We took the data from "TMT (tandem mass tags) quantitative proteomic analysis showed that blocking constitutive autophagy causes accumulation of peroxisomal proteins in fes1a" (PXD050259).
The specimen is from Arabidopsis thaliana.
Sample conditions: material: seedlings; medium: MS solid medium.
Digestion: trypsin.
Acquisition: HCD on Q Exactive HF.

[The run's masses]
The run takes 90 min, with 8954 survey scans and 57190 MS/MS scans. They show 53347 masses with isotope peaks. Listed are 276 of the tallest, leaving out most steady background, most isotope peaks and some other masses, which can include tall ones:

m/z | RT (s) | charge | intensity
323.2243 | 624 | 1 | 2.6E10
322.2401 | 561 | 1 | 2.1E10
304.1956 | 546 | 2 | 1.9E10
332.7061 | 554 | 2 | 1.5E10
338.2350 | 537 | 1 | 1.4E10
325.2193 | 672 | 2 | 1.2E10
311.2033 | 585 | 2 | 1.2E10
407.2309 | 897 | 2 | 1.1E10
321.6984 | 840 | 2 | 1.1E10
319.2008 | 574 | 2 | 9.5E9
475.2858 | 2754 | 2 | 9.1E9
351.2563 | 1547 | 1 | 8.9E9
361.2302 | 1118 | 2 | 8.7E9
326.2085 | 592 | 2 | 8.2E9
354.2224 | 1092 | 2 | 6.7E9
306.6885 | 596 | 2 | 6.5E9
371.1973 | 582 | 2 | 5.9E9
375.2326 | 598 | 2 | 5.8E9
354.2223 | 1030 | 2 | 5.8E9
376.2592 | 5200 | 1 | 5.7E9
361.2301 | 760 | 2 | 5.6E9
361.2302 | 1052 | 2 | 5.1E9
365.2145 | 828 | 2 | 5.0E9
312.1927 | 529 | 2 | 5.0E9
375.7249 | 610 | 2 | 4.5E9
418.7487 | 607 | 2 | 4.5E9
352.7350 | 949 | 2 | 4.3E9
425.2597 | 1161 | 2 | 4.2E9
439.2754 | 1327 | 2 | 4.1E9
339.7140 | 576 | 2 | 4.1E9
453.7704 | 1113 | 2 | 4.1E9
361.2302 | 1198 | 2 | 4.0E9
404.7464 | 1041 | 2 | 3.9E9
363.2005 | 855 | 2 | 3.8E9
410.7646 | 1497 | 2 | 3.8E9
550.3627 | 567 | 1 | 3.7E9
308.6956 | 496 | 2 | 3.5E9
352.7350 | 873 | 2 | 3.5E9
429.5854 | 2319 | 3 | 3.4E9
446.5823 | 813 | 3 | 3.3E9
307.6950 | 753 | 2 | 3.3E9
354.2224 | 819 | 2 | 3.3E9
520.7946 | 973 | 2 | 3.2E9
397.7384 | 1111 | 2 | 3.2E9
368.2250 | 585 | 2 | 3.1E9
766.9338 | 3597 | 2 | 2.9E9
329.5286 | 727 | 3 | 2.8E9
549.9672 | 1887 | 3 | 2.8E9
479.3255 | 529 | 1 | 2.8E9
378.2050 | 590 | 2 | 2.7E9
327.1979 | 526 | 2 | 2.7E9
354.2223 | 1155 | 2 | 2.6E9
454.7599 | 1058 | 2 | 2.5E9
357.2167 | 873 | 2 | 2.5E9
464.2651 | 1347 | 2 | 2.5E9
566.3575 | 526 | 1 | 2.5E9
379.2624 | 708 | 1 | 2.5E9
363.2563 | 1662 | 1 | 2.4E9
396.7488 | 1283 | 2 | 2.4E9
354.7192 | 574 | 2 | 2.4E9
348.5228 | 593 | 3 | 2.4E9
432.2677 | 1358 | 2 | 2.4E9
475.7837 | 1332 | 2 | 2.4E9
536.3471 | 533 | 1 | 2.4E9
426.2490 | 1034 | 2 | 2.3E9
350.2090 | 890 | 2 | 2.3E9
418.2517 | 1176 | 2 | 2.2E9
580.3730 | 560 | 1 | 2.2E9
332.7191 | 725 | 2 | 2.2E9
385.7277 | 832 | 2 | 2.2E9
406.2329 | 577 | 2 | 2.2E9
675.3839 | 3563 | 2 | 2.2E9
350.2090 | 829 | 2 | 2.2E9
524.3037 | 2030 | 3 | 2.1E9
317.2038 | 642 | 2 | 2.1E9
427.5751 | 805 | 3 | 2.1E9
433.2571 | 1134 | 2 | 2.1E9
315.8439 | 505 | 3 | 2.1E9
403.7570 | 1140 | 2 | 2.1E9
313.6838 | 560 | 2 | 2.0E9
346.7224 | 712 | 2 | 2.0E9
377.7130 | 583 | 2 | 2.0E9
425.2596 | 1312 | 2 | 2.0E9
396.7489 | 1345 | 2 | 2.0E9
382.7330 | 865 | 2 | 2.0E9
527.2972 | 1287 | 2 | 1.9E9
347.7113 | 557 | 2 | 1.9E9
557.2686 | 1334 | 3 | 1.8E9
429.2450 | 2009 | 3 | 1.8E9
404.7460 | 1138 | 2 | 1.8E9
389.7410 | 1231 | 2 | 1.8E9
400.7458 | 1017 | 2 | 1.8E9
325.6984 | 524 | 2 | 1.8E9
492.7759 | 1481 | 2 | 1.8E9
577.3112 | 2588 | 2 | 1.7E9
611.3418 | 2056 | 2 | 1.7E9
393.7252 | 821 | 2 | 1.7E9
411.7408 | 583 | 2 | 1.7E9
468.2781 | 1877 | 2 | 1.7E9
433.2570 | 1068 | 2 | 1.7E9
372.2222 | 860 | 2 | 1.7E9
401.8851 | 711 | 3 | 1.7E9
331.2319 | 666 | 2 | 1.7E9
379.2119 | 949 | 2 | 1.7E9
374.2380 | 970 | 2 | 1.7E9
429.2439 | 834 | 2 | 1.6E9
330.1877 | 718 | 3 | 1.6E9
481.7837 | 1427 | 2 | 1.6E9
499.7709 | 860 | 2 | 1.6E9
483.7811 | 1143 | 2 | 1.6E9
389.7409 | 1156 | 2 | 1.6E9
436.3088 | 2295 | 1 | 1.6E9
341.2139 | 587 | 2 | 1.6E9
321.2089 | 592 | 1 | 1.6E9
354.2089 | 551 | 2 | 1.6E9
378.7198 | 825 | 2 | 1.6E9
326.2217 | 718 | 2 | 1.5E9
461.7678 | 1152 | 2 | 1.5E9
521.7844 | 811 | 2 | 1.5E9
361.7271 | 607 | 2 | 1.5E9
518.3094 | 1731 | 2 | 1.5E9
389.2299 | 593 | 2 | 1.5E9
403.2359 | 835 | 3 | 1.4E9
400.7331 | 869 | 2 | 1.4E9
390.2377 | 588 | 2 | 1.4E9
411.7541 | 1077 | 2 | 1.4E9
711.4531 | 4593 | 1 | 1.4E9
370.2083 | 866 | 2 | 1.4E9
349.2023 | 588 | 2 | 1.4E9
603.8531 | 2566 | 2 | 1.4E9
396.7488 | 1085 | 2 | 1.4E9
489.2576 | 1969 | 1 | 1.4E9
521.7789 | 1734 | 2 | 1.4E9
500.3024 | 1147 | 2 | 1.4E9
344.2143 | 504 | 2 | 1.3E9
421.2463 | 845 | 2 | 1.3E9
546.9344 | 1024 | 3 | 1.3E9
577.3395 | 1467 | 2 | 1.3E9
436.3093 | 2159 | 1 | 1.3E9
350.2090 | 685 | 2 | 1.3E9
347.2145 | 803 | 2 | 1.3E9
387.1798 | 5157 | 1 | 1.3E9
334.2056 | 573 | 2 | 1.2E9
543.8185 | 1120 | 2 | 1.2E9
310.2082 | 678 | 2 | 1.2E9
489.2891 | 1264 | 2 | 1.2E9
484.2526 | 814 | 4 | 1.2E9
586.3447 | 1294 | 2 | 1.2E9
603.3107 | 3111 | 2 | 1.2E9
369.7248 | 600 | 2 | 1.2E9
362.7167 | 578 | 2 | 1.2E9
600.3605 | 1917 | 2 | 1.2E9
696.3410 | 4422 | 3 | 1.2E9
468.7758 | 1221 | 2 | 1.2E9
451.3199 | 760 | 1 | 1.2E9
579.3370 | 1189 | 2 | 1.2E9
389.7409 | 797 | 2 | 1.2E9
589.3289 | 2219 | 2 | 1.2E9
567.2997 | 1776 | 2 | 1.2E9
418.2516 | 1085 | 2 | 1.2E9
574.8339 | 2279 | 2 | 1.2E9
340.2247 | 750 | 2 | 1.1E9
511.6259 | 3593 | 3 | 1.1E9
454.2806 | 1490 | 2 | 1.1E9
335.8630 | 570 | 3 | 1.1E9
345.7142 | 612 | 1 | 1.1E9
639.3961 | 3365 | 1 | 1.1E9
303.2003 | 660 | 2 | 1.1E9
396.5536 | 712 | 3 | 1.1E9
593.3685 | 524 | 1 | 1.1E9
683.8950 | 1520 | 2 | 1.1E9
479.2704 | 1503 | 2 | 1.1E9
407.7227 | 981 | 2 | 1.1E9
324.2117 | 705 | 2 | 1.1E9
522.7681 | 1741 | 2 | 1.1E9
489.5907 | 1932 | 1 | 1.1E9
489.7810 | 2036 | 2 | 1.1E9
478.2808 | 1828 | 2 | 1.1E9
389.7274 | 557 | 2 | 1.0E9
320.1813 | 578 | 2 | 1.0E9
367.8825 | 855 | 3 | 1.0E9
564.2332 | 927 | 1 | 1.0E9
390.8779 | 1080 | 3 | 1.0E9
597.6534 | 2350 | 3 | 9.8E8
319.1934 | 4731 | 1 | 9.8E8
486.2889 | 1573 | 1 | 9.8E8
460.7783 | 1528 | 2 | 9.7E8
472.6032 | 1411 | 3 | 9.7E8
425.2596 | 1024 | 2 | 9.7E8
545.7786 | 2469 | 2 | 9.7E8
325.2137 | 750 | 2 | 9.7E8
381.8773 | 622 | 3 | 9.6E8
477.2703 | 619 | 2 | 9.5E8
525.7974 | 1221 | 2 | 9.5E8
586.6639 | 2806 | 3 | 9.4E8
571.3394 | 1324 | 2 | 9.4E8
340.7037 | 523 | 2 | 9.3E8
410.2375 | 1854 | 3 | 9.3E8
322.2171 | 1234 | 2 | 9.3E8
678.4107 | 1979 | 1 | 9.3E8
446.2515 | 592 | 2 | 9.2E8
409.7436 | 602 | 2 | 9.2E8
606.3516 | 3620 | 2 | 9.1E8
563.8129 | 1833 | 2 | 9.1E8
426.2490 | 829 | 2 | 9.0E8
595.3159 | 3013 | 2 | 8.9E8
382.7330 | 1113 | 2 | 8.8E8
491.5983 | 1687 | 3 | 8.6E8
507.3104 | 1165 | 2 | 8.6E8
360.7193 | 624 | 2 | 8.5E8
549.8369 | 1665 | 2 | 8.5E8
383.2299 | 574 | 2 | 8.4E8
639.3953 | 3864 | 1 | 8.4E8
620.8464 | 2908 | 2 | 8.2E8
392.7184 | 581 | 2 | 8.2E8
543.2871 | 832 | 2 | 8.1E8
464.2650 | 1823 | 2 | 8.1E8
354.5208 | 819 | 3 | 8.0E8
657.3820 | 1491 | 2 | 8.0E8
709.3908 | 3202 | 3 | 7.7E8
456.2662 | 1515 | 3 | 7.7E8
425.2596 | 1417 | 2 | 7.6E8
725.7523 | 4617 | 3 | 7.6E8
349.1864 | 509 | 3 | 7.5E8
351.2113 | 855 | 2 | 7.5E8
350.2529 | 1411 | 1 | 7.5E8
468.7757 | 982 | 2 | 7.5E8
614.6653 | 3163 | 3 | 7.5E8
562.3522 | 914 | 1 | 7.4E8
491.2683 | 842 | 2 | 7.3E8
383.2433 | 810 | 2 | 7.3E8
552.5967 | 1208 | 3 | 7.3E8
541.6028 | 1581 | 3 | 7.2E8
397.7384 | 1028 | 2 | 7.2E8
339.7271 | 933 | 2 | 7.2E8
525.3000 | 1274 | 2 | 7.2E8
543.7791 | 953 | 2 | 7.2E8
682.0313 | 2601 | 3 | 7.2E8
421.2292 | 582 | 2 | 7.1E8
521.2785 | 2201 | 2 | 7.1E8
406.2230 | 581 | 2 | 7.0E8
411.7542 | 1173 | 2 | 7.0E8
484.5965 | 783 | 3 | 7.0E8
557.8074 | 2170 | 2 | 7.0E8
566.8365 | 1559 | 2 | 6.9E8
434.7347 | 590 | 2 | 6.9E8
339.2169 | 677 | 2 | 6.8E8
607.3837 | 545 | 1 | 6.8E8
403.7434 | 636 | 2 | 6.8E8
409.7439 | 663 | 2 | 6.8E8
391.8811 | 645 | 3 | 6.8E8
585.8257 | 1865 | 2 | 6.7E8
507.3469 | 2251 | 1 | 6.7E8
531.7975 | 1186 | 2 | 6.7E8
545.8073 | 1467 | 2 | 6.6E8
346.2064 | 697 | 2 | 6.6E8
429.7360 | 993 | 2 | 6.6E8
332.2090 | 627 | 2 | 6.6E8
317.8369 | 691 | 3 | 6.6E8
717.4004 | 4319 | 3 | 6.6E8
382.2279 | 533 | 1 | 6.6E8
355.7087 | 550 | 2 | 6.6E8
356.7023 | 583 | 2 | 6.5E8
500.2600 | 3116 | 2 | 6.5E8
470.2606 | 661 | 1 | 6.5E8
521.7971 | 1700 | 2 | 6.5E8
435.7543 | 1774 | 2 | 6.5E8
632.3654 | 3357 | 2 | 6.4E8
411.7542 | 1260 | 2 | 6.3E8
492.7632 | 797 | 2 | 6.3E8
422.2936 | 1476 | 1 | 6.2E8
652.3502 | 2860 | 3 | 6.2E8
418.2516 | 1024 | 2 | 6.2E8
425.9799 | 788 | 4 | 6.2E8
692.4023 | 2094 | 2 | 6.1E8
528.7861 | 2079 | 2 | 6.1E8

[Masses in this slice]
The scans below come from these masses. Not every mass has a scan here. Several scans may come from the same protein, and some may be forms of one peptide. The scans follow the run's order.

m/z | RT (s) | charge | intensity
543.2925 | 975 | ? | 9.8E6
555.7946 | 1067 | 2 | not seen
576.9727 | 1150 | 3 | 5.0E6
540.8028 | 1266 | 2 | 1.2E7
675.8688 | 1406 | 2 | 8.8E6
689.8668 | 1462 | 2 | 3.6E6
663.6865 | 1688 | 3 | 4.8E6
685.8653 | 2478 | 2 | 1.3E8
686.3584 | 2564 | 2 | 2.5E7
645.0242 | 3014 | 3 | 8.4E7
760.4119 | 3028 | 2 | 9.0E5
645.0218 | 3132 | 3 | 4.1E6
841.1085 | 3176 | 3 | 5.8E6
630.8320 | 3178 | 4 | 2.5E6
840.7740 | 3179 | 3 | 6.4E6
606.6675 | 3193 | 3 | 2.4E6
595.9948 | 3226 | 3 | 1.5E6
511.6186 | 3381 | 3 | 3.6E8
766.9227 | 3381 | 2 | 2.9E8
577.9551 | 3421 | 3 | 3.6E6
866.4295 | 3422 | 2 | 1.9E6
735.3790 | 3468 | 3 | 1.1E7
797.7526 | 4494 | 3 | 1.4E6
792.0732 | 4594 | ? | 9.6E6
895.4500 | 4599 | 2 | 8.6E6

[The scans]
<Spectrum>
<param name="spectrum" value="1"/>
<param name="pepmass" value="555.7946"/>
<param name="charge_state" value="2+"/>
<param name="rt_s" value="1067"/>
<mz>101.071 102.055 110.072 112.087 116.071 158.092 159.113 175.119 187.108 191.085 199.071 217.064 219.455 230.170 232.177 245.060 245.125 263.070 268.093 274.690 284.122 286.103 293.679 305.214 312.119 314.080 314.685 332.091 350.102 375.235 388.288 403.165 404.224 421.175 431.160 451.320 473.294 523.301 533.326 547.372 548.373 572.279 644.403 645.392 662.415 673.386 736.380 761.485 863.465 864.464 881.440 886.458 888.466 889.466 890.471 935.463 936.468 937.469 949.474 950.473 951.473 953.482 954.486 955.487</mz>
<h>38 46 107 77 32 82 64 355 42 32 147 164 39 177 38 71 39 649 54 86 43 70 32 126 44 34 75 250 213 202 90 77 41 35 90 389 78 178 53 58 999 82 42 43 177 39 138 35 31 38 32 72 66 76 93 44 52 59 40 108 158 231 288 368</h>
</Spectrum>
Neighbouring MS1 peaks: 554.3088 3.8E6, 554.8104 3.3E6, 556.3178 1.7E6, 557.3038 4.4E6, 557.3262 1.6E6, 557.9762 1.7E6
First choice: M(+15.99)DSVNPK(+304.21)
Confidence: 99%
From: Selenoprotein O (AXX17_At5g12450, A0A178U9F5)
Assignments:
* 548.373 = y2
* 263.070 = b2
* 451.320 = y1
* 332.091 = b3-H2O
* 350.102 = b3
* 662.415 = y3
* 199.071 = b2-CH4SO
* 305.214 = whole tag
* 431.160 = b4-H2O
* 245.060 = b2-H2O
* 286.103 = b3-CH4SO
* 645.392 = y3-NH3
* 644.403 = y3-H2O
* 761.485 = y4

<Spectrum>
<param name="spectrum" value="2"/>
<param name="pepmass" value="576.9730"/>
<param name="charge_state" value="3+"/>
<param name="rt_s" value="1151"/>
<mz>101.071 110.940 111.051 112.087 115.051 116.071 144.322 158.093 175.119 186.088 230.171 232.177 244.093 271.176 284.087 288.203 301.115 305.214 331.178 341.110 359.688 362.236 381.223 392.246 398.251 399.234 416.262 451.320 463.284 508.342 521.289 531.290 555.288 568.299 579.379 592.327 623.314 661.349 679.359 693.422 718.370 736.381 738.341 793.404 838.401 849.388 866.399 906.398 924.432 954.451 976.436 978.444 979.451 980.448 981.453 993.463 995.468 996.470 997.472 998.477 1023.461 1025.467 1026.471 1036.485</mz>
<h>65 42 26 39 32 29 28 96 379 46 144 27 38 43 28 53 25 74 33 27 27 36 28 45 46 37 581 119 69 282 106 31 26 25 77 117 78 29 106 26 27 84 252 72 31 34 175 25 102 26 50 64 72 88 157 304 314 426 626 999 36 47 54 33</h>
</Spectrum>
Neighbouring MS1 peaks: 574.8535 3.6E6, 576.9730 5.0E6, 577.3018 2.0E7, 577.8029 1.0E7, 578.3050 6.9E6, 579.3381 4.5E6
First choice: (+304.21)-SEASGGQDNAGK(+304.21)
Confidence: 99%
From: La-related protein 1C (LARP1C, Q94K80)
Assignments:
* 508.342 = y2
* 451.320 = y1
* 592.327 = b3
* 521.289 = b2
* 679.359 = b4
* 736.381 = b5
* 579.379 = y3
* 305.214 = whole tag
* 793.404 = b6
* 101.071 = imm(Q)
* 392.246 = b1
* 1036.485 = b8
* 661.349 = b4-H2O
* 718.370 = b5-H2O
* 693.422 = y4

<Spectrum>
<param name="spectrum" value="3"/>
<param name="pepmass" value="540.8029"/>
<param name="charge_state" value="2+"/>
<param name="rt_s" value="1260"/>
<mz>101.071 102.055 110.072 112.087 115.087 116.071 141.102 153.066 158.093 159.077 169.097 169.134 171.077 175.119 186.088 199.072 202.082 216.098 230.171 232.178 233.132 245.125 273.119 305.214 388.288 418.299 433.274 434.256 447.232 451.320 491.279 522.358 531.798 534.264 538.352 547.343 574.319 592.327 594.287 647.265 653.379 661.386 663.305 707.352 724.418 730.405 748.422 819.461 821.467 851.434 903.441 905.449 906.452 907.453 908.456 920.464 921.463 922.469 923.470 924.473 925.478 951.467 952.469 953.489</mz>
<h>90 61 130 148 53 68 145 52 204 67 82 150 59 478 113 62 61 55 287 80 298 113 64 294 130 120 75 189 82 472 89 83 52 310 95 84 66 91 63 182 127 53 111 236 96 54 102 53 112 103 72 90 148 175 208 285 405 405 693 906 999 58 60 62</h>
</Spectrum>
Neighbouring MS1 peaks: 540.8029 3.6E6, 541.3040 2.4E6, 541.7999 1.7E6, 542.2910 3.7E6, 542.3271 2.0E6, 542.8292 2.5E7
First choice: (+304.21)-LEGGSASR
Confidence: 90%
From: 3-methyl-2-oxobutanoate hydroxymethyltransferase 1, mitochondrial (KPHMT1, O82357)
Assignments:
* 175.119 = y1
* 534.264 = y6
* 305.214 = whole tag
* 158.093 = y1-NH3
* 112.087 = imm(R-NH3)
* 418.299 = b1
* 245.125 = y2-NH3
* 663.305 = y7
* 748.422 = b5
* 547.343 = b2
* 102.055 = imm(E)
* 730.405 = b5-H2O
* 819.461 = b6
* 661.386 = b4
* 531.798 = prec-H2O 2+

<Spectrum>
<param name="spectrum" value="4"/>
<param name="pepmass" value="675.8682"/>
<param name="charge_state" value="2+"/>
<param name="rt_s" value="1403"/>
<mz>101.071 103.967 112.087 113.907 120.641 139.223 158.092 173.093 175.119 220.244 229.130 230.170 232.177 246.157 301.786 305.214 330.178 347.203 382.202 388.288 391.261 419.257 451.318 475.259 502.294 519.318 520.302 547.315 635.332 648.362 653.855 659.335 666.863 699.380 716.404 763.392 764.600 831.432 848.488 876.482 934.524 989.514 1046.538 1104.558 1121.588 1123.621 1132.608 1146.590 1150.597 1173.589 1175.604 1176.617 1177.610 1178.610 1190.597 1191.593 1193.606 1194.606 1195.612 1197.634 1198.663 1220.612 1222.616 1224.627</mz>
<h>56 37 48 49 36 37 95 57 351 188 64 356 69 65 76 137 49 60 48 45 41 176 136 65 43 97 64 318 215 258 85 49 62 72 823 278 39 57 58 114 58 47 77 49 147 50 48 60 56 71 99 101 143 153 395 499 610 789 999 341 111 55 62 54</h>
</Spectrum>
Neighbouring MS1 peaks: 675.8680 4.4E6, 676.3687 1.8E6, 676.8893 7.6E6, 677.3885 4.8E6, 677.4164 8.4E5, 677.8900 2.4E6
First choice: (+304.21)-GGTDQLQTAR
Confidence: 99%
From: Syntaxin-121 (SYP121, Q9ZSD4)
Assignments:
* 716.404 = y6
* 175.119 = y1
* 763.392 = b5
* 635.332 = b4
* 419.257 = b2
* 305.214 = whole tag
* 876.482 = b6
* 1176.617 = b9
* 158.092 = y1-NH3
* 699.380 = y6-NH3
* 246.157 = y2
* 475.259 = y4
* 229.130 = y2-NH3
* 520.302 = b3
* 666.863 = prec-H2O 2+
* 347.203 = y3
* 831.432 = y7
* 101.071 = imm(Q)
* 330.178 = y3-NH3
* 112.087 = imm(R-NH3)
* 502.294 = b3-H2O
* 391.261 = a2

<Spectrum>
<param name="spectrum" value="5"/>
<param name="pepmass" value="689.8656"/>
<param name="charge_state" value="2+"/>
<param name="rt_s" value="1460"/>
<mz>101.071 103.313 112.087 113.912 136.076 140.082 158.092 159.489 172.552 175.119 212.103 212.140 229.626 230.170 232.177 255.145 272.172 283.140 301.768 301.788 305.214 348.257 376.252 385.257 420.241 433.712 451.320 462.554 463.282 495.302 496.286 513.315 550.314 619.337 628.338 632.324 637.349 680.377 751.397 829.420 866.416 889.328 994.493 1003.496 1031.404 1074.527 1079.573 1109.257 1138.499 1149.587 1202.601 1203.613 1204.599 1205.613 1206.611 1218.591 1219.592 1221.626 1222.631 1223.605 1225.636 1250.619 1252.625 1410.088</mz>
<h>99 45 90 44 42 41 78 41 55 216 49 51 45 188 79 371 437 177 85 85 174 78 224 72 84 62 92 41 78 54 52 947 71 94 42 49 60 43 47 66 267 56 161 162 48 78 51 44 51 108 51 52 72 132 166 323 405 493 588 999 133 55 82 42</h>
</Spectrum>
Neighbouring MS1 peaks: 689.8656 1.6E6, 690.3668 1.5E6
First choice: (+304.21)-ASSSNDQIPR
Confidence: 99%
From: Thiamine phosphate phosphatase-like protein (At4g29530, Q9SU92)
Assignments:
* 513.315 = y4
* 272.172 = y2
* 255.145 = y2-NH3
* 866.416 = b6
* 376.252 = b1
* 175.119 = y1
* 305.214 = whole tag
* 1003.496 = y9
* 994.493 = b7
* 101.071 = imm(Q)
* 619.337 = b4-H2O
* 112.087 = imm(R-NH3)
* 348.257 = a1
* 463.282 = b2
* 158.092 = y1-NH3
* 1204.599 = b9
* 385.257 = y3
* 550.314 = b3
* 829.420 = y7
* 637.349 = b4
* 495.302 = y4-H2O
* 496.286 = y4-NH3
* 751.397 = b5
* 628.338 = y5

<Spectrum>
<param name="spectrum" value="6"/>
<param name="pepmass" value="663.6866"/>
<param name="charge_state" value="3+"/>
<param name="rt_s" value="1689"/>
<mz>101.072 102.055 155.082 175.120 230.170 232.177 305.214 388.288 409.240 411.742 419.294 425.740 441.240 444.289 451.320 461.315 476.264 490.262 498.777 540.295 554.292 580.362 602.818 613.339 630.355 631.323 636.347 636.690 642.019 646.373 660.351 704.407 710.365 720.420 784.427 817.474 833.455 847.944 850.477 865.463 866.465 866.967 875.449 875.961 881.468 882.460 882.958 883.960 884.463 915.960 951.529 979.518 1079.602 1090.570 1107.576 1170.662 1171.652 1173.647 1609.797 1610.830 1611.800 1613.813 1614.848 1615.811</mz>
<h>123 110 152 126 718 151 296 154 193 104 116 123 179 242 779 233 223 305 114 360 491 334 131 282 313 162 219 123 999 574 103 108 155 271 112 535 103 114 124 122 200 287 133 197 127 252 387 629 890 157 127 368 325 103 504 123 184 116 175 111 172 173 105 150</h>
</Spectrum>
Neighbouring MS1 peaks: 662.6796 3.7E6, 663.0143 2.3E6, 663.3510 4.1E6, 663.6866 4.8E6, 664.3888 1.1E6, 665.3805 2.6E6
First choice: (+304.21)-RPYEEQPGM(+15.99)EK(+304.21) with an M+1 precursor
Confidence: 99%
From: Selenoprotein O (AXX17_At5g12450, A0A178U9F5)
Assignments:
* 642.019 = prec-CH4SO 3+
* 451.320 = y1
* 817.474 = y5-CH4SO
* 1107.576 = b6
* 554.292 = b6 2+
* 979.518 = b5
* 580.362 = y2
* 490.262 = b5 2+
* 305.214 = whole tag
* 720.420 = y4-CH4SO
* 461.315 = b1
* 409.240 = y5-CH4SO 2+
* 441.240 = y5 2+
* 631.323 = b8 2+
* 710.365 = y3-NH3
* 602.818 = b7 2+
* 881.468 = y5
* 850.477 = b4
* 101.072 = imm(Q)
* 425.740 = b4 2+
* 784.427 = y4
* 102.055 = imm(E)
* 704.407 = b3-NH3
* 833.455 = b4-NH3

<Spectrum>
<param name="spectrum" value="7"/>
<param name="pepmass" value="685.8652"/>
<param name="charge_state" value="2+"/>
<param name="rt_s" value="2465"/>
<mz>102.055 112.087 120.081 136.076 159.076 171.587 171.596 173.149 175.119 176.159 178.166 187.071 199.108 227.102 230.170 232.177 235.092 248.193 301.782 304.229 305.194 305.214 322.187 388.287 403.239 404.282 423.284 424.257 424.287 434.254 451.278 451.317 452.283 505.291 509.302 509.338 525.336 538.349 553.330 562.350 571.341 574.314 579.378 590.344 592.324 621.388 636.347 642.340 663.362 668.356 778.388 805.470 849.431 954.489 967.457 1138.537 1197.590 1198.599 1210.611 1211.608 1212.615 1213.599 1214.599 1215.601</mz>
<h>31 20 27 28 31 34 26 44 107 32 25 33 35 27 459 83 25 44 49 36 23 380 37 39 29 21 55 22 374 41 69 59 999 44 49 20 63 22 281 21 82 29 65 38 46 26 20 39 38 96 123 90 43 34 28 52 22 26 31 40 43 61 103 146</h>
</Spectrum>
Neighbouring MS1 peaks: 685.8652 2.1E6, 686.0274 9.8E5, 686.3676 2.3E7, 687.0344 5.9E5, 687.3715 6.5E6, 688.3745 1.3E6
First choice: (+304.21)-VNGYSEIER
Confidence: 90%
From: ATP synthase subunit b, chloroplastic (atpF, P56759)
Assignments:
* 305.214 = whole tag
* 778.388 = y6-H2O
* 175.119 = y1
* 954.489 = b6
* 102.055 = imm(E)
* 136.076 = imm(Y)
* 967.457 = y8
* 404.282 = b1
* 112.087 = imm(R-NH3)

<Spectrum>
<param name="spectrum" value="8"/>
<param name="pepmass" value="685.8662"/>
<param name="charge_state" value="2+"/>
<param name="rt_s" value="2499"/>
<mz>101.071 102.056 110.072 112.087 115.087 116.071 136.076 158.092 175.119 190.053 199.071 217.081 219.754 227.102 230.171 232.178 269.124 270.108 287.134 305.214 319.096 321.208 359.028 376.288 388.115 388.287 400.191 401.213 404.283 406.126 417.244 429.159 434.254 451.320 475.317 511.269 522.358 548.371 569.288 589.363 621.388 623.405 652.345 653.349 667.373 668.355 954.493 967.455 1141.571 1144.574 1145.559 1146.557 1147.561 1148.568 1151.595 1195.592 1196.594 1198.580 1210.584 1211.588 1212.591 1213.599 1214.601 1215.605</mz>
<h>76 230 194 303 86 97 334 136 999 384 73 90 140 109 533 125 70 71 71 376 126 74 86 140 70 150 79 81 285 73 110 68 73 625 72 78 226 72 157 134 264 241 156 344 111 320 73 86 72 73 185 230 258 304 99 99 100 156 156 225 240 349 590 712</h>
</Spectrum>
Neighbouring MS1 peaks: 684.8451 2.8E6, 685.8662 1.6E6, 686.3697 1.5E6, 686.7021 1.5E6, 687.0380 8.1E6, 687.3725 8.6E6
The same precursor as scan 7. Shared peaks include scan 7's b1, b6, y1 and y8.
First choice: (+304.21)-VNGYSEIER
Confidence: 90%
From: ATP synthase subunit b, chloroplastic (atpF, P56759)
Assignments:
* 175.119 = y1
* 305.214 = whole tag
* 136.076 = imm(Y)
* 112.087 = imm(R-NH3)
* 404.283 = b1
* 102.056 = imm(E)
* 376.288 = a1
* 158.092 = y1-NH3
* 417.244 = y3
* 1196.594 = b8
* 967.455 = y8
* 954.493 = b6
* 287.134 = y2-NH3

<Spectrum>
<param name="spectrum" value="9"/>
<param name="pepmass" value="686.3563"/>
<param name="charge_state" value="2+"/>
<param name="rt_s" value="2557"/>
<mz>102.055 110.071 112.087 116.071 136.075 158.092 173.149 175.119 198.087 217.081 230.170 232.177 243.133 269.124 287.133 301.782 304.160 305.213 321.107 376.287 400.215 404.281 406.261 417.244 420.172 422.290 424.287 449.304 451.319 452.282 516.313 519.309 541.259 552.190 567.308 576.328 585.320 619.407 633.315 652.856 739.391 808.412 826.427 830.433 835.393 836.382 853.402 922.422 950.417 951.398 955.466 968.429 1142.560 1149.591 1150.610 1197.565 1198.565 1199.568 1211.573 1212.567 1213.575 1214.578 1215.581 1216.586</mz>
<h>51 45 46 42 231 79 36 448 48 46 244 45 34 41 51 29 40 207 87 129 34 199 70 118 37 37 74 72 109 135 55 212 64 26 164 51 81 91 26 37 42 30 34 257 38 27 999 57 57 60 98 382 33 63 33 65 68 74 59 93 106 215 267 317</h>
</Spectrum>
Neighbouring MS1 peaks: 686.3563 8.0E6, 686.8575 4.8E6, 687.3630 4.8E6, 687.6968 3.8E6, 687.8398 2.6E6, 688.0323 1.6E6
Relative to scan 8, the neutral mass is about 0.98 Da heavier. Shared peaks include that scan's b1, y1 and y3. Shifted by that mass: scan 8's b6 to 955.466, y8 to 968.429.
First choice: (+304.21)-VN(+0.98)GYSEIER
Confidence: 99%
From: ATP synthase subunit b, chloroplastic (atpF, P56759)
Assignments:
* 853.402 = y7
* 175.119 = y1
* 968.429 = y8
* 136.075 = imm(Y)
* 519.309 = b2
* 305.213 = whole tag
* 404.281 = b1
* 376.287 = a1
* 417.244 = y3
* 955.466 = b6
* 158.092 = y1-NH3
* 951.398 = y8-NH3
* 950.417 = y8-H2O
* 287.133 = y2-NH3
* 102.055 = imm(E)
* 576.328 = b3
* 112.087 = imm(R-NH3)
* 217.081 = SE internal
* 739.391 = b4
* 304.160 = y2
* 835.393 = y7-H2O
* 400.215 = y3-NH3
* 826.427 = b5
* 243.133 = EI internal
* 808.412 = b5-H2O
* 836.382 = y7-NH3
* 633.315 = y5

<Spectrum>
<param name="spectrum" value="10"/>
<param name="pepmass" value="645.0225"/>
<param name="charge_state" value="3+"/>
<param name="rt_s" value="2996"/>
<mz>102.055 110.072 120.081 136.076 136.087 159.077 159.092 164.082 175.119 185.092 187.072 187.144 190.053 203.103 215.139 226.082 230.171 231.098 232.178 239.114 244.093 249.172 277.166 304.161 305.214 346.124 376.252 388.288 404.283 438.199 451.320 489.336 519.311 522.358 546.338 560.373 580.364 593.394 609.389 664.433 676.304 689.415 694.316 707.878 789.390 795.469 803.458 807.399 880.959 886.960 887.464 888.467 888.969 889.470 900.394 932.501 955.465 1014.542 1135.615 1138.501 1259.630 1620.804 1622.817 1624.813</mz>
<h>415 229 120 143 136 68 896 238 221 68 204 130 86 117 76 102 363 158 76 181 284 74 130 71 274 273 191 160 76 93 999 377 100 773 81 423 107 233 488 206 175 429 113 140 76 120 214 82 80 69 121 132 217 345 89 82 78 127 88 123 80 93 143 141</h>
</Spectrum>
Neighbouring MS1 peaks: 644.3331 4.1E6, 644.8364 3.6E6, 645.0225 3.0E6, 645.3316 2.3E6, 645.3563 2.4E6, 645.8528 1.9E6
Compared with scan 9, the neutral mass is about 561.35 Da heavier. Shared peaks include that scan's b1, b2 and b6.
First choice: (+304.21)-VN(+0.98)GYSEIEREK(+304.21)
Confidence: 60%
From: ATP synthase subunit b, chloroplastic (atpF, P56759), if the peptide is right
Assignments:
* 451.320 = y1
* 102.055 = imm(E)
* 305.214 = whole tag
* 136.076 = imm(Y)
* 707.878 = y9 2+
* 580.364 = y2
* 519.311 = b2
* 955.465 = b6
* 404.283 = b1

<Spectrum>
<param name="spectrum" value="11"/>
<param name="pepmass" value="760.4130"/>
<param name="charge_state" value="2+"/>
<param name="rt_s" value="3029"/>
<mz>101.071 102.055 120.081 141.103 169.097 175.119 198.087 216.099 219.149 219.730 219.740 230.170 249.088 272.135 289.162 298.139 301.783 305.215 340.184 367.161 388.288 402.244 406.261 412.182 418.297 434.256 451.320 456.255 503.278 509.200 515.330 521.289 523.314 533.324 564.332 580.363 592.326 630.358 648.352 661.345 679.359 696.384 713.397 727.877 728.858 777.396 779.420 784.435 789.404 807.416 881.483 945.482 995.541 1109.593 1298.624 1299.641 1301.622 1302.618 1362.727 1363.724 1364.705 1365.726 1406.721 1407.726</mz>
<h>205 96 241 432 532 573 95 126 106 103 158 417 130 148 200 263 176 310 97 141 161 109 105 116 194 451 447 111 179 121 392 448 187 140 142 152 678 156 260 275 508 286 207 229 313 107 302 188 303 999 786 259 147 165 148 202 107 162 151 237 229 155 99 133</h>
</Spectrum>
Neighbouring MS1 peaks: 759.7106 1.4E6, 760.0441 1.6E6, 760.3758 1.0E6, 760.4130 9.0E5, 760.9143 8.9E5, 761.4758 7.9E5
First choice: (+304.21)-LDDYEEK(+304.21)
Confidence: 60%
From: Adenylate kinase 1, chloroplastic (ADK, Q9ZUU1), if the peptide is right
Assignments:
* 451.320 = y1
* 305.215 = whole tag
* 648.352 = b3
* 418.297 = b1
* 580.363 = y2
* 533.324 = b2
* 102.055 = imm(E)

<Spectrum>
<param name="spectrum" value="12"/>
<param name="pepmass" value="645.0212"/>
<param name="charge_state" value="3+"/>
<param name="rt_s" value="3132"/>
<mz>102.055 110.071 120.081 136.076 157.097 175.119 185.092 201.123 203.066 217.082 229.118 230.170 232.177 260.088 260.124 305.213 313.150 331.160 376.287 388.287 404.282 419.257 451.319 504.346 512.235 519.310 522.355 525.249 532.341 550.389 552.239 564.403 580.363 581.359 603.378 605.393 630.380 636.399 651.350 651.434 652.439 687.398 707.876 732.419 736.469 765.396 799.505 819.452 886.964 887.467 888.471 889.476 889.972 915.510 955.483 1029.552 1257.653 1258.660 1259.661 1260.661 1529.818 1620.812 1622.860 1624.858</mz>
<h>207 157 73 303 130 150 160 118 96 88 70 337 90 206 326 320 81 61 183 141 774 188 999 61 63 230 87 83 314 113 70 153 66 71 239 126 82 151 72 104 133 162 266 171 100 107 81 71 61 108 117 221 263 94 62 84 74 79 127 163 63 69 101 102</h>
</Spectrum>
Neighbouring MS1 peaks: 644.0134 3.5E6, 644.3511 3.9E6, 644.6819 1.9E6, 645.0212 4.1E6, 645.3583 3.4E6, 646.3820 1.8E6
Compared with scan 9, this peptide measures about 561.34 Da heavier. Shared peaks include scan 9's b1, b2 and b6. Moved by the same mass: scan 9's y1 to 736.469 (y3 here).
First choice: (+304.21)-VN(+0.98)GYSEIEREK(+304.21)
Confidence: 99%
From: ATP synthase subunit b, chloroplastic (atpF, P56759)
Assignments:
* 451.319 = y1
* 404.282 = b1
* 305.213 = whole tag
* 136.076 = imm(Y)
* 707.876 = y9 2+
* 519.310 = b2
* 102.055 = imm(E)
* 376.287 = a1
* 765.396 = y10 2+
* 736.469 = y3
* 580.363 = y2
* 955.483 = b6

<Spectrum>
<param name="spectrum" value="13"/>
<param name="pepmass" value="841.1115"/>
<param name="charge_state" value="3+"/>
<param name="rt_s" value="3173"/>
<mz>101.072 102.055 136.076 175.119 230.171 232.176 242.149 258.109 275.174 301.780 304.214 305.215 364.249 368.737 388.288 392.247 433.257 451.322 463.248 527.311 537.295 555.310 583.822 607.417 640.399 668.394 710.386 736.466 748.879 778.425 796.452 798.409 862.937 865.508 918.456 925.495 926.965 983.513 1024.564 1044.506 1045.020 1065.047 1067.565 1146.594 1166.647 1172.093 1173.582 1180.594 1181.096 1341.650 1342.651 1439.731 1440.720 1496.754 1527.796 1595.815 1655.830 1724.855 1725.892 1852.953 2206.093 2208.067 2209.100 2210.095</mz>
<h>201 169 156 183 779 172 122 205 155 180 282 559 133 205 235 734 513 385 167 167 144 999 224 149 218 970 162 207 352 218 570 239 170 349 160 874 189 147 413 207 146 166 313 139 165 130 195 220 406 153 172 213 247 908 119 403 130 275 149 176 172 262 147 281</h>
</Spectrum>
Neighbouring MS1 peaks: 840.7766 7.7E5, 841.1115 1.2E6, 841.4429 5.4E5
First choice: (+304.21)-SYIQEVGGSEVSDEERK(+304.21) with an M+1 precursor
Confidence: 99%
From: Selenoprotein O (AXX17_At5g12450, A0A178U9F5)
Assignments:
* 555.310 = b2
* 668.394 = b3
* 1496.754 = y11
* 925.495 = b5
* 392.247 = b1
* 796.452 = b4
* 305.215 = whole tag
* 433.257 = y4 2+
* 1024.564 = b6
* 1595.815 = y12
* 451.322 = y1
* 748.879 = y11 2+
* 865.508 = y4
* 1067.565 = y6
* 304.214 = y2 2+
* 1724.855 = y13
* 798.409 = y12 2+
* 583.822 = y7 2+
* 640.399 = a3
* 1439.731 = y10
* 736.466 = y3
* 368.737 = y3 2+
* 258.109 = QE internal
* 101.072 = imm(Q)
* 926.965 = y14 2+
* 862.937 = y13 2+
* 102.055 = imm(E)
* 527.311 = a2
* 1065.047 = y16 2+
* 918.456 = y14-NH3 2+
* 136.076 = imm(Y)
* 607.417 = y2
* 983.513 = y15 2+
* 537.295 = b2-H2O
* 364.249 = a1
* 242.149 = IQ internal

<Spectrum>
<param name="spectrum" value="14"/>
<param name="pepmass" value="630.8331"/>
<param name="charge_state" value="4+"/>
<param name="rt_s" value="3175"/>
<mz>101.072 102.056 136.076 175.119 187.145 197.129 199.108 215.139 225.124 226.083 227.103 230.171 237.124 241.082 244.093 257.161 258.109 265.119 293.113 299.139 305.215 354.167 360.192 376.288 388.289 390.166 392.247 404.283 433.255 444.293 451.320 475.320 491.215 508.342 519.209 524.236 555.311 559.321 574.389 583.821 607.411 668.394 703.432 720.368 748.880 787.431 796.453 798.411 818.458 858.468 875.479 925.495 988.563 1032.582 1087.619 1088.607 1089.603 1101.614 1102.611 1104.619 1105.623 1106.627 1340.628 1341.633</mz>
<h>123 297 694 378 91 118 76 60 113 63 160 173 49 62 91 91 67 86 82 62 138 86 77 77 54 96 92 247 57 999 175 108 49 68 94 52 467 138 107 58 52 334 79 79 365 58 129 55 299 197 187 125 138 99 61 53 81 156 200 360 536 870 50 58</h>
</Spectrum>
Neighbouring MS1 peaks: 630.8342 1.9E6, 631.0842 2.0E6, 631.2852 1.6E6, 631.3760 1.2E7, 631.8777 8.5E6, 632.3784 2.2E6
First choice: (+304.21)-SYIQEVGGSEVSDEERK(+304.21)
Confidence: 99%
From: Selenoprotein O (AXX17_At5g12450, A0A178U9F5)
Assignments:
* 136.076 = imm(Y)
* 555.311 = b2
* 748.880 = y11 2+
* 668.394 = b3
* 102.056 = imm(E)
* 451.320 = y1
* 305.215 = whole tag
* 796.453 = b4
* 925.495 = b5
* 101.072 = imm(Q)
* 392.247 = b1
* 720.368 = y10 2+
* 583.821 = y7 2+
* 433.255 = y4 2+
* 798.411 = y12 2+
Looks chimeric with: (+304.21)-VAVEDGLVR [z=2] - y1 175.119, y4 444.293, b2 475.320, y5 559.321, b3 574.389, b4 703.432, y7 787.431, b5 818.458, y8 858.468, b6 875.479, b7 988.563

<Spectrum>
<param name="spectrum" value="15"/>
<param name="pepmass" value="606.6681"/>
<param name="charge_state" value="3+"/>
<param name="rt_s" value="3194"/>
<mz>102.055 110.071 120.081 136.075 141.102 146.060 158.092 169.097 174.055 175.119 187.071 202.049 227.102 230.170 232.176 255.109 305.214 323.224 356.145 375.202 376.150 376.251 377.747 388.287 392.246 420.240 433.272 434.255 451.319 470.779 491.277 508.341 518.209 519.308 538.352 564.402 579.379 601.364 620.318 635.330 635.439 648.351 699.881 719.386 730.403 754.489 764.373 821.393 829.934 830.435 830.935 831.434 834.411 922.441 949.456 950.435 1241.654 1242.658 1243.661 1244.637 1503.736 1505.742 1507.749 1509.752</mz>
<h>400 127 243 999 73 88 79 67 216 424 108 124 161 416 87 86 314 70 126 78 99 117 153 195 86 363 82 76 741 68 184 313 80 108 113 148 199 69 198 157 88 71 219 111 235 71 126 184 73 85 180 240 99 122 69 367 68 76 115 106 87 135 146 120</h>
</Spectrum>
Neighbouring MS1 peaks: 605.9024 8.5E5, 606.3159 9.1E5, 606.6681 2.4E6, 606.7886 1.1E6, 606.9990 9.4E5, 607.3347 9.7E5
First choice: (+304.21)-N(+0.98)VETEADK(+304.21)FR
Confidence: 99%
From: ATP synthase subunit b, chloroplastic (atpF, P56759)
Assignments:
* 175.119 = y1
* 102.055 = imm(E)
* 420.240 = b1
* 305.214 = whole tag
* 120.081 = imm(F)
* 699.881 = y9 2+
* 377.747 = y3 2+
* 519.308 = b2
* 392.246 = a1
* 158.092 = y1-NH3
* 754.489 = y3
* 648.351 = b3
* 470.779 = y5 2+

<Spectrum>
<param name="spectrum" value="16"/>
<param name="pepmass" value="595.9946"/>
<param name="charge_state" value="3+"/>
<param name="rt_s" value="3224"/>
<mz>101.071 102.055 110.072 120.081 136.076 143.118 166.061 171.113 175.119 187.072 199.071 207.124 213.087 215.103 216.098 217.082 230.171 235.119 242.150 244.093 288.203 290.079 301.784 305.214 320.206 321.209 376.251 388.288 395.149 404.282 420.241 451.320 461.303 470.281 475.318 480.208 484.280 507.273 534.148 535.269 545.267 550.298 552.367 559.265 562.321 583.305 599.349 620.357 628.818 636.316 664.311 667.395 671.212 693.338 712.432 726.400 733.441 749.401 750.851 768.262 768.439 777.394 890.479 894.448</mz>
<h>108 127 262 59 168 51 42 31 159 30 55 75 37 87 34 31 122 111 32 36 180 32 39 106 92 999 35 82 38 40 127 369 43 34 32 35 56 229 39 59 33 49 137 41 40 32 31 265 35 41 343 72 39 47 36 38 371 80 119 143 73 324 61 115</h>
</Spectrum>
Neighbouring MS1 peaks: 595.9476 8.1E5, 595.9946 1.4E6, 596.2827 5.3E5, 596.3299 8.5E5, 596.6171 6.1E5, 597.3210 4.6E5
First choice: (+304.21)-DDELLQTDTK(+304.21)
Confidence: 99%
From: Uncharacterized protein At5g02240 (At5g02240, Q94EG6)
Assignments:
* 451.320 = y1
* 664.311 = b3
* 777.394 = b4
* 507.273 = a2
* 552.367 = y2
* 420.241 = b1
* 102.055 = imm(E)
* 101.071 = imm(Q)
* 305.214 = whole tag
* 749.401 = a4
* 768.439 = y4
* 667.395 = y3
* 890.479 = b5
* 535.269 = b2
* 484.280 = ELLQ internal
* 636.316 = a3

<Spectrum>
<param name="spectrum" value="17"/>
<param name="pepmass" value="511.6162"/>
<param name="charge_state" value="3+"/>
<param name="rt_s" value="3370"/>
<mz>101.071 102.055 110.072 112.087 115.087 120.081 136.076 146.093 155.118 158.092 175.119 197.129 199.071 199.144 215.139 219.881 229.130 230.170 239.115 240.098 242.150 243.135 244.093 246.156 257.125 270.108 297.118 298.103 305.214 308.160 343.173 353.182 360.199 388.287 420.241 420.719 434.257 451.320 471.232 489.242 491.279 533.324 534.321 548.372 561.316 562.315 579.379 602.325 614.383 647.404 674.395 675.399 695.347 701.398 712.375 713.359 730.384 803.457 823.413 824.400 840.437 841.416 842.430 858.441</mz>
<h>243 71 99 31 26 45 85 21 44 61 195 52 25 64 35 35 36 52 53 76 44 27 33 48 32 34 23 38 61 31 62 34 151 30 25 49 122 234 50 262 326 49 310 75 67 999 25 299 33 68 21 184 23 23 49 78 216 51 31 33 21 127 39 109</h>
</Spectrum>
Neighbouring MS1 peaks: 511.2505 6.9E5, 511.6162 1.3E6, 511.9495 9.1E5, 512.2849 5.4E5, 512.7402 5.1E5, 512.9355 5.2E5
First choice: (+304.21)-EGAIQQLENAR
Confidence: 99%
From: ATP synthase subunit b, chloroplastic (atpF, P56759)
Assignments:
* 562.315 = b3
* 491.279 = b2
* 534.321 = a3
* 602.325 = y5
* 489.242 = y4
* 101.071 = imm(Q)
* 730.384 = y6
* 175.119 = y1
* 675.399 = b4
* 360.199 = y3
* 841.416 = y7-NH3
* 434.257 = b1
* 858.441 = y7
* 713.359 = y6-NH3
* 102.055 = imm(E)
* 647.404 = a4
* 343.173 = y3-NH3
* 158.092 = y1-NH3
* 305.214 = whole tag
* 803.457 = b5
* 471.232 = y4-H2O
* 712.375 = y6-H2O
* 420.719 = y7-H2O 2+
* 246.156 = y2
* 242.150 = IQ internal
* 229.130 = y2-NH3
* 215.139 = LE-CO internal
* 244.093 = EN internal
* 257.125 = QQ internal
* 112.087 = imm(R-NH3)
* 243.135 = LE internal
* 840.437 = y7-H2O

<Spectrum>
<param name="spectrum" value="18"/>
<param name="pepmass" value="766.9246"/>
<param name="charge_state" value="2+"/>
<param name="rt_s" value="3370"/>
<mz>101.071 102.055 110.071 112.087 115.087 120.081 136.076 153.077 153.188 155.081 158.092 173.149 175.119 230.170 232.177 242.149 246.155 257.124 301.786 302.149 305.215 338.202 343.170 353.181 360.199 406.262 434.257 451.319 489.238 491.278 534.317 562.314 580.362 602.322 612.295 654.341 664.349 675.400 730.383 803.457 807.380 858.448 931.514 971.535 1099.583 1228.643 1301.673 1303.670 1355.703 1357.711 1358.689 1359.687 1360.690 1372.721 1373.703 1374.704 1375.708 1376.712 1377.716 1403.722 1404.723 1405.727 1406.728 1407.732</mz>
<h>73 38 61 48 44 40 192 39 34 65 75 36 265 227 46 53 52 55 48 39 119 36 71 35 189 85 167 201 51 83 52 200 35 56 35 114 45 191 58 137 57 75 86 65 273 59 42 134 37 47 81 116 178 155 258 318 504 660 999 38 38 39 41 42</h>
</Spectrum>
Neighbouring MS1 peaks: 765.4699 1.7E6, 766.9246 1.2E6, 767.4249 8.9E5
Same neutral mass as scan 17, in a different charge state and at about the same time. Shared peaks include that scan's b5, y1, y2, y3, y4, y5, y6 and y7.
First choice: (+304.21)-EGAIQQLENAR
Confidence: 99%
From: ATP synthase subunit b, chloroplastic (atpF, P56759)
Assignments:
* 1099.583 = y10
* 175.119 = y1
* 562.314 = b3
* 675.400 = b4
* 360.199 = y3
* 434.257 = b1
* 803.457 = b5
* 305.215 = whole tag
* 931.514 = b6
* 406.262 = a1
* 491.278 = b2
* 858.448 = y7
* 158.092 = y1-NH3
* 101.071 = imm(Q)
* 343.170 = y3-NH3
* 971.535 = y8
* 730.383 = y6
* 602.322 = y5
* 242.149 = GAI internal
* 246.155 = y2
* 534.317 = a3
* 489.238 = y4
* 112.087 = imm(R-NH3)
* 102.055 = imm(E)

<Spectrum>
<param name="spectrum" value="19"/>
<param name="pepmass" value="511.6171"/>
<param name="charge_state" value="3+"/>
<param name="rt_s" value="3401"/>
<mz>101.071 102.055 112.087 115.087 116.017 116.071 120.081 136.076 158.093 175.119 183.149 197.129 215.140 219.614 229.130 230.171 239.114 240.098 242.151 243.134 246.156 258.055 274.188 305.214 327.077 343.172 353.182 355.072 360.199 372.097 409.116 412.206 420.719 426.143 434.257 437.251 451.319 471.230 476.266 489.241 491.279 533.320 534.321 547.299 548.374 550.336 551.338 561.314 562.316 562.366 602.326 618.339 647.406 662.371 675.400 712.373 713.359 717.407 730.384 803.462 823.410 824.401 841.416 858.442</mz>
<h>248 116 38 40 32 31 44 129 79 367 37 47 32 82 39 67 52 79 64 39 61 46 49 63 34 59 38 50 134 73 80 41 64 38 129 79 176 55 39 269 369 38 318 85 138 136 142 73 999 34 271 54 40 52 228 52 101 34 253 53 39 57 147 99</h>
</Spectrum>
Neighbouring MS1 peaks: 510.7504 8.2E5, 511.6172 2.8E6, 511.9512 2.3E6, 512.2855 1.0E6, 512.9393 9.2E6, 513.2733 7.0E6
The same precursor as scan 17. The peaks in common include that scan's b5, y1, y2, y3, y4, y5, y6 and y7.
First choice: (+304.21)-EGAIQQLENAR
Confidence: 99%
From: ATP synthase subunit b, chloroplastic (atpF, P56759)
Assignments:
* 562.316 = b3
* 491.279 = b2
* 175.119 = y1
* 534.321 = a3
* 602.326 = y5
* 489.241 = y4
* 730.384 = y6
* 101.071 = imm(Q)
* 675.400 = b4
* 841.416 = y7-NH3
* 360.199 = y3
* 434.257 = b1
* 102.055 = imm(E)
* 713.359 = y6-NH3
* 858.442 = y7
* 158.093 = y1-NH3
* 420.719 = y7-H2O 2+
* 242.151 = IQ internal
* 305.214 = whole tag
* 246.156 = y2
* 343.172 = y3-NH3
* 471.230 = y4-H2O
* 803.462 = b5
* 712.373 = y6-H2O
* 647.406 = a4
* 229.130 = y2-NH3
* 243.134 = LE internal
* 112.087 = imm(R-NH3)
* 215.140 = LE-CO internal

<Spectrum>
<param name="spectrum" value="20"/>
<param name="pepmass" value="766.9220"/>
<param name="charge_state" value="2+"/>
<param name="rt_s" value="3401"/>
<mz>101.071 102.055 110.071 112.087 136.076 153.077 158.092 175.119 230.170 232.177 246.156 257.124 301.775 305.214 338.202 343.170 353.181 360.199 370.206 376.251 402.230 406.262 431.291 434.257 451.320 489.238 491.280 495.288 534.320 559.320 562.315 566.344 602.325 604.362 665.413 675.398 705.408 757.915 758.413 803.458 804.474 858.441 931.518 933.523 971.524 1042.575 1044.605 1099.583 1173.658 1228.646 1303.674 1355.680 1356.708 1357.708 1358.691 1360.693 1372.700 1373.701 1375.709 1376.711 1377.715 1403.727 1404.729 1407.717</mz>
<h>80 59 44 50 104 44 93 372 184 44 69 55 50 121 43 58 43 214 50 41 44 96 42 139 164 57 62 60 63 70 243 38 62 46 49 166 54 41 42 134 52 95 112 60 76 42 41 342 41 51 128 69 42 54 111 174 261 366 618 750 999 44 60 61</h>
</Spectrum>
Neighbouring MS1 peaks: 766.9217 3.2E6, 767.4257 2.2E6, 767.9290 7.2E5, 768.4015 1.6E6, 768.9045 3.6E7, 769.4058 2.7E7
Same neutral mass as scan 19, at another charge and at about the same time. The peaks in common include scan 19's b4, b5, y1, y2, y3, y4, y5 and y7.
First choice: (+304.21)-EGAIQQLENAR
Confidence: 99%
From: ATP synthase subunit b, chloroplastic (atpF, P56759)
Assignments:
* 175.119 = y1
* 1099.583 = y10
* 562.315 = b3
* 360.199 = y3
* 675.398 = b4
* 434.257 = b1
* 803.458 = b5
* 305.214 = whole tag
* 931.518 = b6
* 406.262 = a1
* 858.441 = y7
* 158.092 = y1-NH3
* 101.071 = imm(Q)
* 971.524 = y8
* 246.156 = y2
* 534.320 = a3
* 491.280 = b2
* 602.325 = y5
* 102.055 = imm(E)
* 343.170 = y3-NH3
* 489.238 = y4
* 112.087 = imm(R-NH3)
* 370.206 = IQQ internal
* 758.413 = prec-NH3 2+
* 1044.605 = b7
* 757.915 = prec-H2O 2+

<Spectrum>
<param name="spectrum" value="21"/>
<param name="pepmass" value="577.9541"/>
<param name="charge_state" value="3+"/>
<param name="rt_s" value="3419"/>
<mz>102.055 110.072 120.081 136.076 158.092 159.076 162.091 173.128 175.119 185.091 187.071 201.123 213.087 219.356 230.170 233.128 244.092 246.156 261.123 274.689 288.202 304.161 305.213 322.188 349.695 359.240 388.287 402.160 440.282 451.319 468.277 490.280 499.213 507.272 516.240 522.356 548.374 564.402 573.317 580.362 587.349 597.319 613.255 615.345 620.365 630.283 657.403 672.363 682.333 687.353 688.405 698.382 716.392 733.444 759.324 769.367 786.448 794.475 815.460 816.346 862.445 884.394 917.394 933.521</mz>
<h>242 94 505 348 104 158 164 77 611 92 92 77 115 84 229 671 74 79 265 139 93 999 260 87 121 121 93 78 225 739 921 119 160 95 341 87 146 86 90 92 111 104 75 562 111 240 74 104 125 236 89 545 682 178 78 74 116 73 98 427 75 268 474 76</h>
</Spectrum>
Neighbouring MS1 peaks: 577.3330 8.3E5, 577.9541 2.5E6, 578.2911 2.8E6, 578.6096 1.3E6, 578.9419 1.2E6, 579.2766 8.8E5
First choice: (+304.21)-YFTVTGENPDER
Confidence: 99%
From: Syntaxin-121 (SYP121, Q9ZSD4)
Assignments:
* 304.161 = y2
* 468.277 = b1
* 716.392 = b3
* 175.119 = y1
* 615.345 = b2
* 698.382 = b3-H2O
* 120.081 = imm(F)
* 917.394 = y8
* 816.346 = y7
* 136.076 = imm(Y)
* 516.240 = y4
* 305.213 = whole tag
* 102.055 = imm(E)
* 630.283 = y5
* 440.282 = a1
* 499.213 = y4-NH3
* 159.076 = TG internal
* 213.087 = PD internal
* 587.349 = a2
* 158.092 = y1-NH3
* 815.460 = b4
* 185.091 = PD-CO internal
* 187.071 = GE internal
* 402.160 = y3-NH3
* 759.324 = y6
* 201.123 = TV internal
* 173.128 = TV-CO internal
* 613.255 = y5-NH3
* 244.092 = EN internal
Looks chimeric with: (+304.21)-YEGDDVNM(+15.99)MLAR [z=3] - y2 246.156, y3 359.240, y4 490.280, b2 597.319, b4 769.367, b5 884.394

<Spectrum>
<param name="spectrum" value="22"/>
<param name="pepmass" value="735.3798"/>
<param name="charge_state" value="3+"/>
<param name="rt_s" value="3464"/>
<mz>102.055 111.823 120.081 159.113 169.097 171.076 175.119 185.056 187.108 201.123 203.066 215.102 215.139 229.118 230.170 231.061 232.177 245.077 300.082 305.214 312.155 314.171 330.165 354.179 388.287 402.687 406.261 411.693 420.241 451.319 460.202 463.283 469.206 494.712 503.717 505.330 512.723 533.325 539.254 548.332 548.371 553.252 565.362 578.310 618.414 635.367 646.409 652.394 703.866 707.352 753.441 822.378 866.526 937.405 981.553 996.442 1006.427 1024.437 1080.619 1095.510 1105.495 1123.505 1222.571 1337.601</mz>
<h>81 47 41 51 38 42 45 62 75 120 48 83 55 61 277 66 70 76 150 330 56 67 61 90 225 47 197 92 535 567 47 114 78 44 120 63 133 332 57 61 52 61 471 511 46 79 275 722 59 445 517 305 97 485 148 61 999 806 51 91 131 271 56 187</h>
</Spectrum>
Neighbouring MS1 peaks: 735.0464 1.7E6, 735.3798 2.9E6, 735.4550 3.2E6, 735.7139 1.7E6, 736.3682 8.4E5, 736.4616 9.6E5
First choice: (+304.21)-TGDEDDSVVDLTSNK(+304.21) with an M+1 precursor
Confidence: 99%
From: Selenoprotein O (AXX17_At5g12450, A0A178U9F5)
Assignments:
* 1006.427 = b7-H2O
* 1024.437 = b7
* 652.394 = y3
* 451.319 = y1
* 753.441 = y4
* 578.310 = b3
* 937.405 = b6
* 565.362 = y2
* 707.352 = b4
* 305.214 = whole tag
* 822.378 = b5
* 1123.505 = b8
* 406.261 = b1
* 1337.601 = b10
* 981.553 = y6
* 1105.495 = b8-H2O
* 201.123 = DL-CO internal
* 463.283 = b2
* 866.526 = y5
* 1095.510 = a8
* 215.102 = VD internal
* 102.055 = imm(E)
* 635.367 = y3-NH3
* 245.077 = DE internal
* 187.108 = SV internal
* 314.171 = VVD internal
* 231.061 = DD internal
* 185.056 = DS-H2O internal
* 996.442 = a7
* 330.165 = DLT internal
* 548.332 = y2-NH3
* 229.118 = DL internal
* 1222.571 = b9
* 312.155 = DLT-H2O internal
* 215.139 = LT internal
* 159.113 = SV-CO internal
* 1080.619 = y7
* 203.066 = DS internal
* 169.097 = SV-H2O internal

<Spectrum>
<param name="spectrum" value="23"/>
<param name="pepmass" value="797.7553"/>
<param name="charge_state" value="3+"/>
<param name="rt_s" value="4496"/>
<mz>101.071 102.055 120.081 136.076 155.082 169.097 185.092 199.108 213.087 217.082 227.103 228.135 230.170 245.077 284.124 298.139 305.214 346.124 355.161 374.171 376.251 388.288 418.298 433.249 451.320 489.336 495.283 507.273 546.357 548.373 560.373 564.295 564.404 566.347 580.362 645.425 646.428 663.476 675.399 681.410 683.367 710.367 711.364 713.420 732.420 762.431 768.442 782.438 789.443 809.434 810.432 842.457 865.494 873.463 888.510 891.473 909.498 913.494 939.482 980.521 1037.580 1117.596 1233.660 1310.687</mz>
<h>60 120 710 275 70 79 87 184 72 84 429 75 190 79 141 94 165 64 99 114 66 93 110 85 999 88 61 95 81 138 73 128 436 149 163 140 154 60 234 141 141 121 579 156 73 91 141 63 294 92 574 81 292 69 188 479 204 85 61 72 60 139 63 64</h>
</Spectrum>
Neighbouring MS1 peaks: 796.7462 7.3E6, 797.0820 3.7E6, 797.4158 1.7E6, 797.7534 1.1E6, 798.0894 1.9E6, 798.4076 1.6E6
First choice: (+304.21)-LQESEPEFYADDVIK(+304.21)
Confidence: 95%
From: Cytochrome P450, family 81, subfamily K, polypeptide 1 (CYP81K1, Q9LXB3)
Assignments:
* 451.320 = y1
* 120.081 = imm(F)
* 891.473 = b5
* 564.404 = y2
* 136.076 = imm(Y)
* 675.399 = b3
* 305.214 = whole tag
* 102.055 = imm(E)
* 374.171 = PEF internal
* 418.298 = b1
* 762.431 = b4
* 546.357 = b2
* 873.463 = b5-H2O
* 346.124 = ESE internal
* 663.476 = y3
* 101.071 = imm(Q)
Looks chimeric with: (+304.21)-SDGFVVQTGDPEGPAEGFIDPSTEK(+304.21) [z=4] - b2 507.273, b3 564.295, y2 580.362, y3 681.410, b4 711.364, y4 768.442, b5 810.432, y5 865.494, b6 909.498, y6 980.521

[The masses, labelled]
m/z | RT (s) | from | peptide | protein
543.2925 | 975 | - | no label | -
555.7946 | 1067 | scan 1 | M(+15.99)DSVNPK(+304.21) | Selenoprotein O (A0A178U9F5)
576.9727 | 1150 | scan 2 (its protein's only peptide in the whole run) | (+304.21)-SEASGGQDNAGK(+304.21) | LARP1C (rests on one peptide)
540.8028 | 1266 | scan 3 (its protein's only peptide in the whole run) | (+304.21)-LEGGSASR | KPHMT1 (rests on one peptide)
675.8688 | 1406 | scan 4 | (+304.21)-GGTDQLQTAR | SYP121
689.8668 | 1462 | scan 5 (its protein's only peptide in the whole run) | (+304.21)-ASSSNDQIPR | At4g29530 (rests on one peptide)
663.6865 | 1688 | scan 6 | (+304.21)-RPYEEQPGM(+15.99)EK(+304.21) with an M+1 precursor | Selenoprotein O (A0A178U9F5)
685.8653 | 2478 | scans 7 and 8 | (+304.21)-VNGYSEIER | atpF
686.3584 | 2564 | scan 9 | (+304.21)-VN(+0.98)GYSEIER | atpF
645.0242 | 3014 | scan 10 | (+304.21)-VN(+0.98)GYSEIEREK(+304.21) (uncertain) | atpF, if the peptide is right
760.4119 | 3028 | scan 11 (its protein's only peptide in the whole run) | (+304.21)-LDDYEEK(+304.21) (uncertain) | ADK, if the peptide is right (rests on one peptide)
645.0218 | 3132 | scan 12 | (+304.21)-VN(+0.98)GYSEIEREK(+304.21) | atpF
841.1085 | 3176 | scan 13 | (+304.21)-SYIQEVGGSEVSDEERK(+304.21) with an M+1 precursor | Selenoprotein O (A0A178U9F5)
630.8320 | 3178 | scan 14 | (+304.21)-SYIQEVGGSEVSDEERK(+304.21) | Selenoprotein O (A0A178U9F5)
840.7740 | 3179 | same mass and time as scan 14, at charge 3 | (+304.21)-SYIQEVGGSEVSDEERK(+304.21) | Selenoprotein O (A0A178U9F5)
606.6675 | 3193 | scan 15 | (+304.21)-N(+0.98)VETEADK(+304.21)FR | atpF
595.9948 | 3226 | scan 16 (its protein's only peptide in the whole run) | (+304.21)-DDELLQTDTK(+304.21) | At5g02240 (rests on one peptide)
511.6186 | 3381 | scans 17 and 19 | (+304.21)-EGAIQQLENAR | atpF
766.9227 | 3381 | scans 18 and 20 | (+304.21)-EGAIQQLENAR | atpF
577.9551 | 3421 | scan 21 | (+304.21)-YFTVTGENPDER | SYP121
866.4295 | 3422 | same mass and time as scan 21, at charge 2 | (+304.21)-YFTVTGENPDER | SYP121
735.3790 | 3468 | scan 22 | (+304.21)-TGDEDDSVVDLTSNK(+304.21) with an M+1 precursor | Selenoprotein O (A0A178U9F5)
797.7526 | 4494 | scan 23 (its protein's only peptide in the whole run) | (+304.21)-LQESEPEFYADDVIK(+304.21) | CYP81K1 (rests on one peptide)
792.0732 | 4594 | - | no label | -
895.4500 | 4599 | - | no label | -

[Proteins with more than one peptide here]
- Scans 1, 6, 13, 14 and 22: 4 peptides of Selenoprotein O (AXX17_At5g12450, A0A178U9F5). These scans cover residues 339-353, 545-561, 564-570 and 602-612 of its 633 residues.
- Scans 4 and 21: 2 peptides of Syntaxin-121 (SYP121, Q9ZSD4). These scans cover residues 172-183 and 268-277 of its 346 residues.
- Scans 7, 8, 9, 12, 15, 17, 18, 19 and 20: 4 peptides of ATP synthase subunit b, chloroplastic (atpF, P56759). These scans cover residues 72-82 and 87-107 of its 184 residues. Scan 10 may belong here too.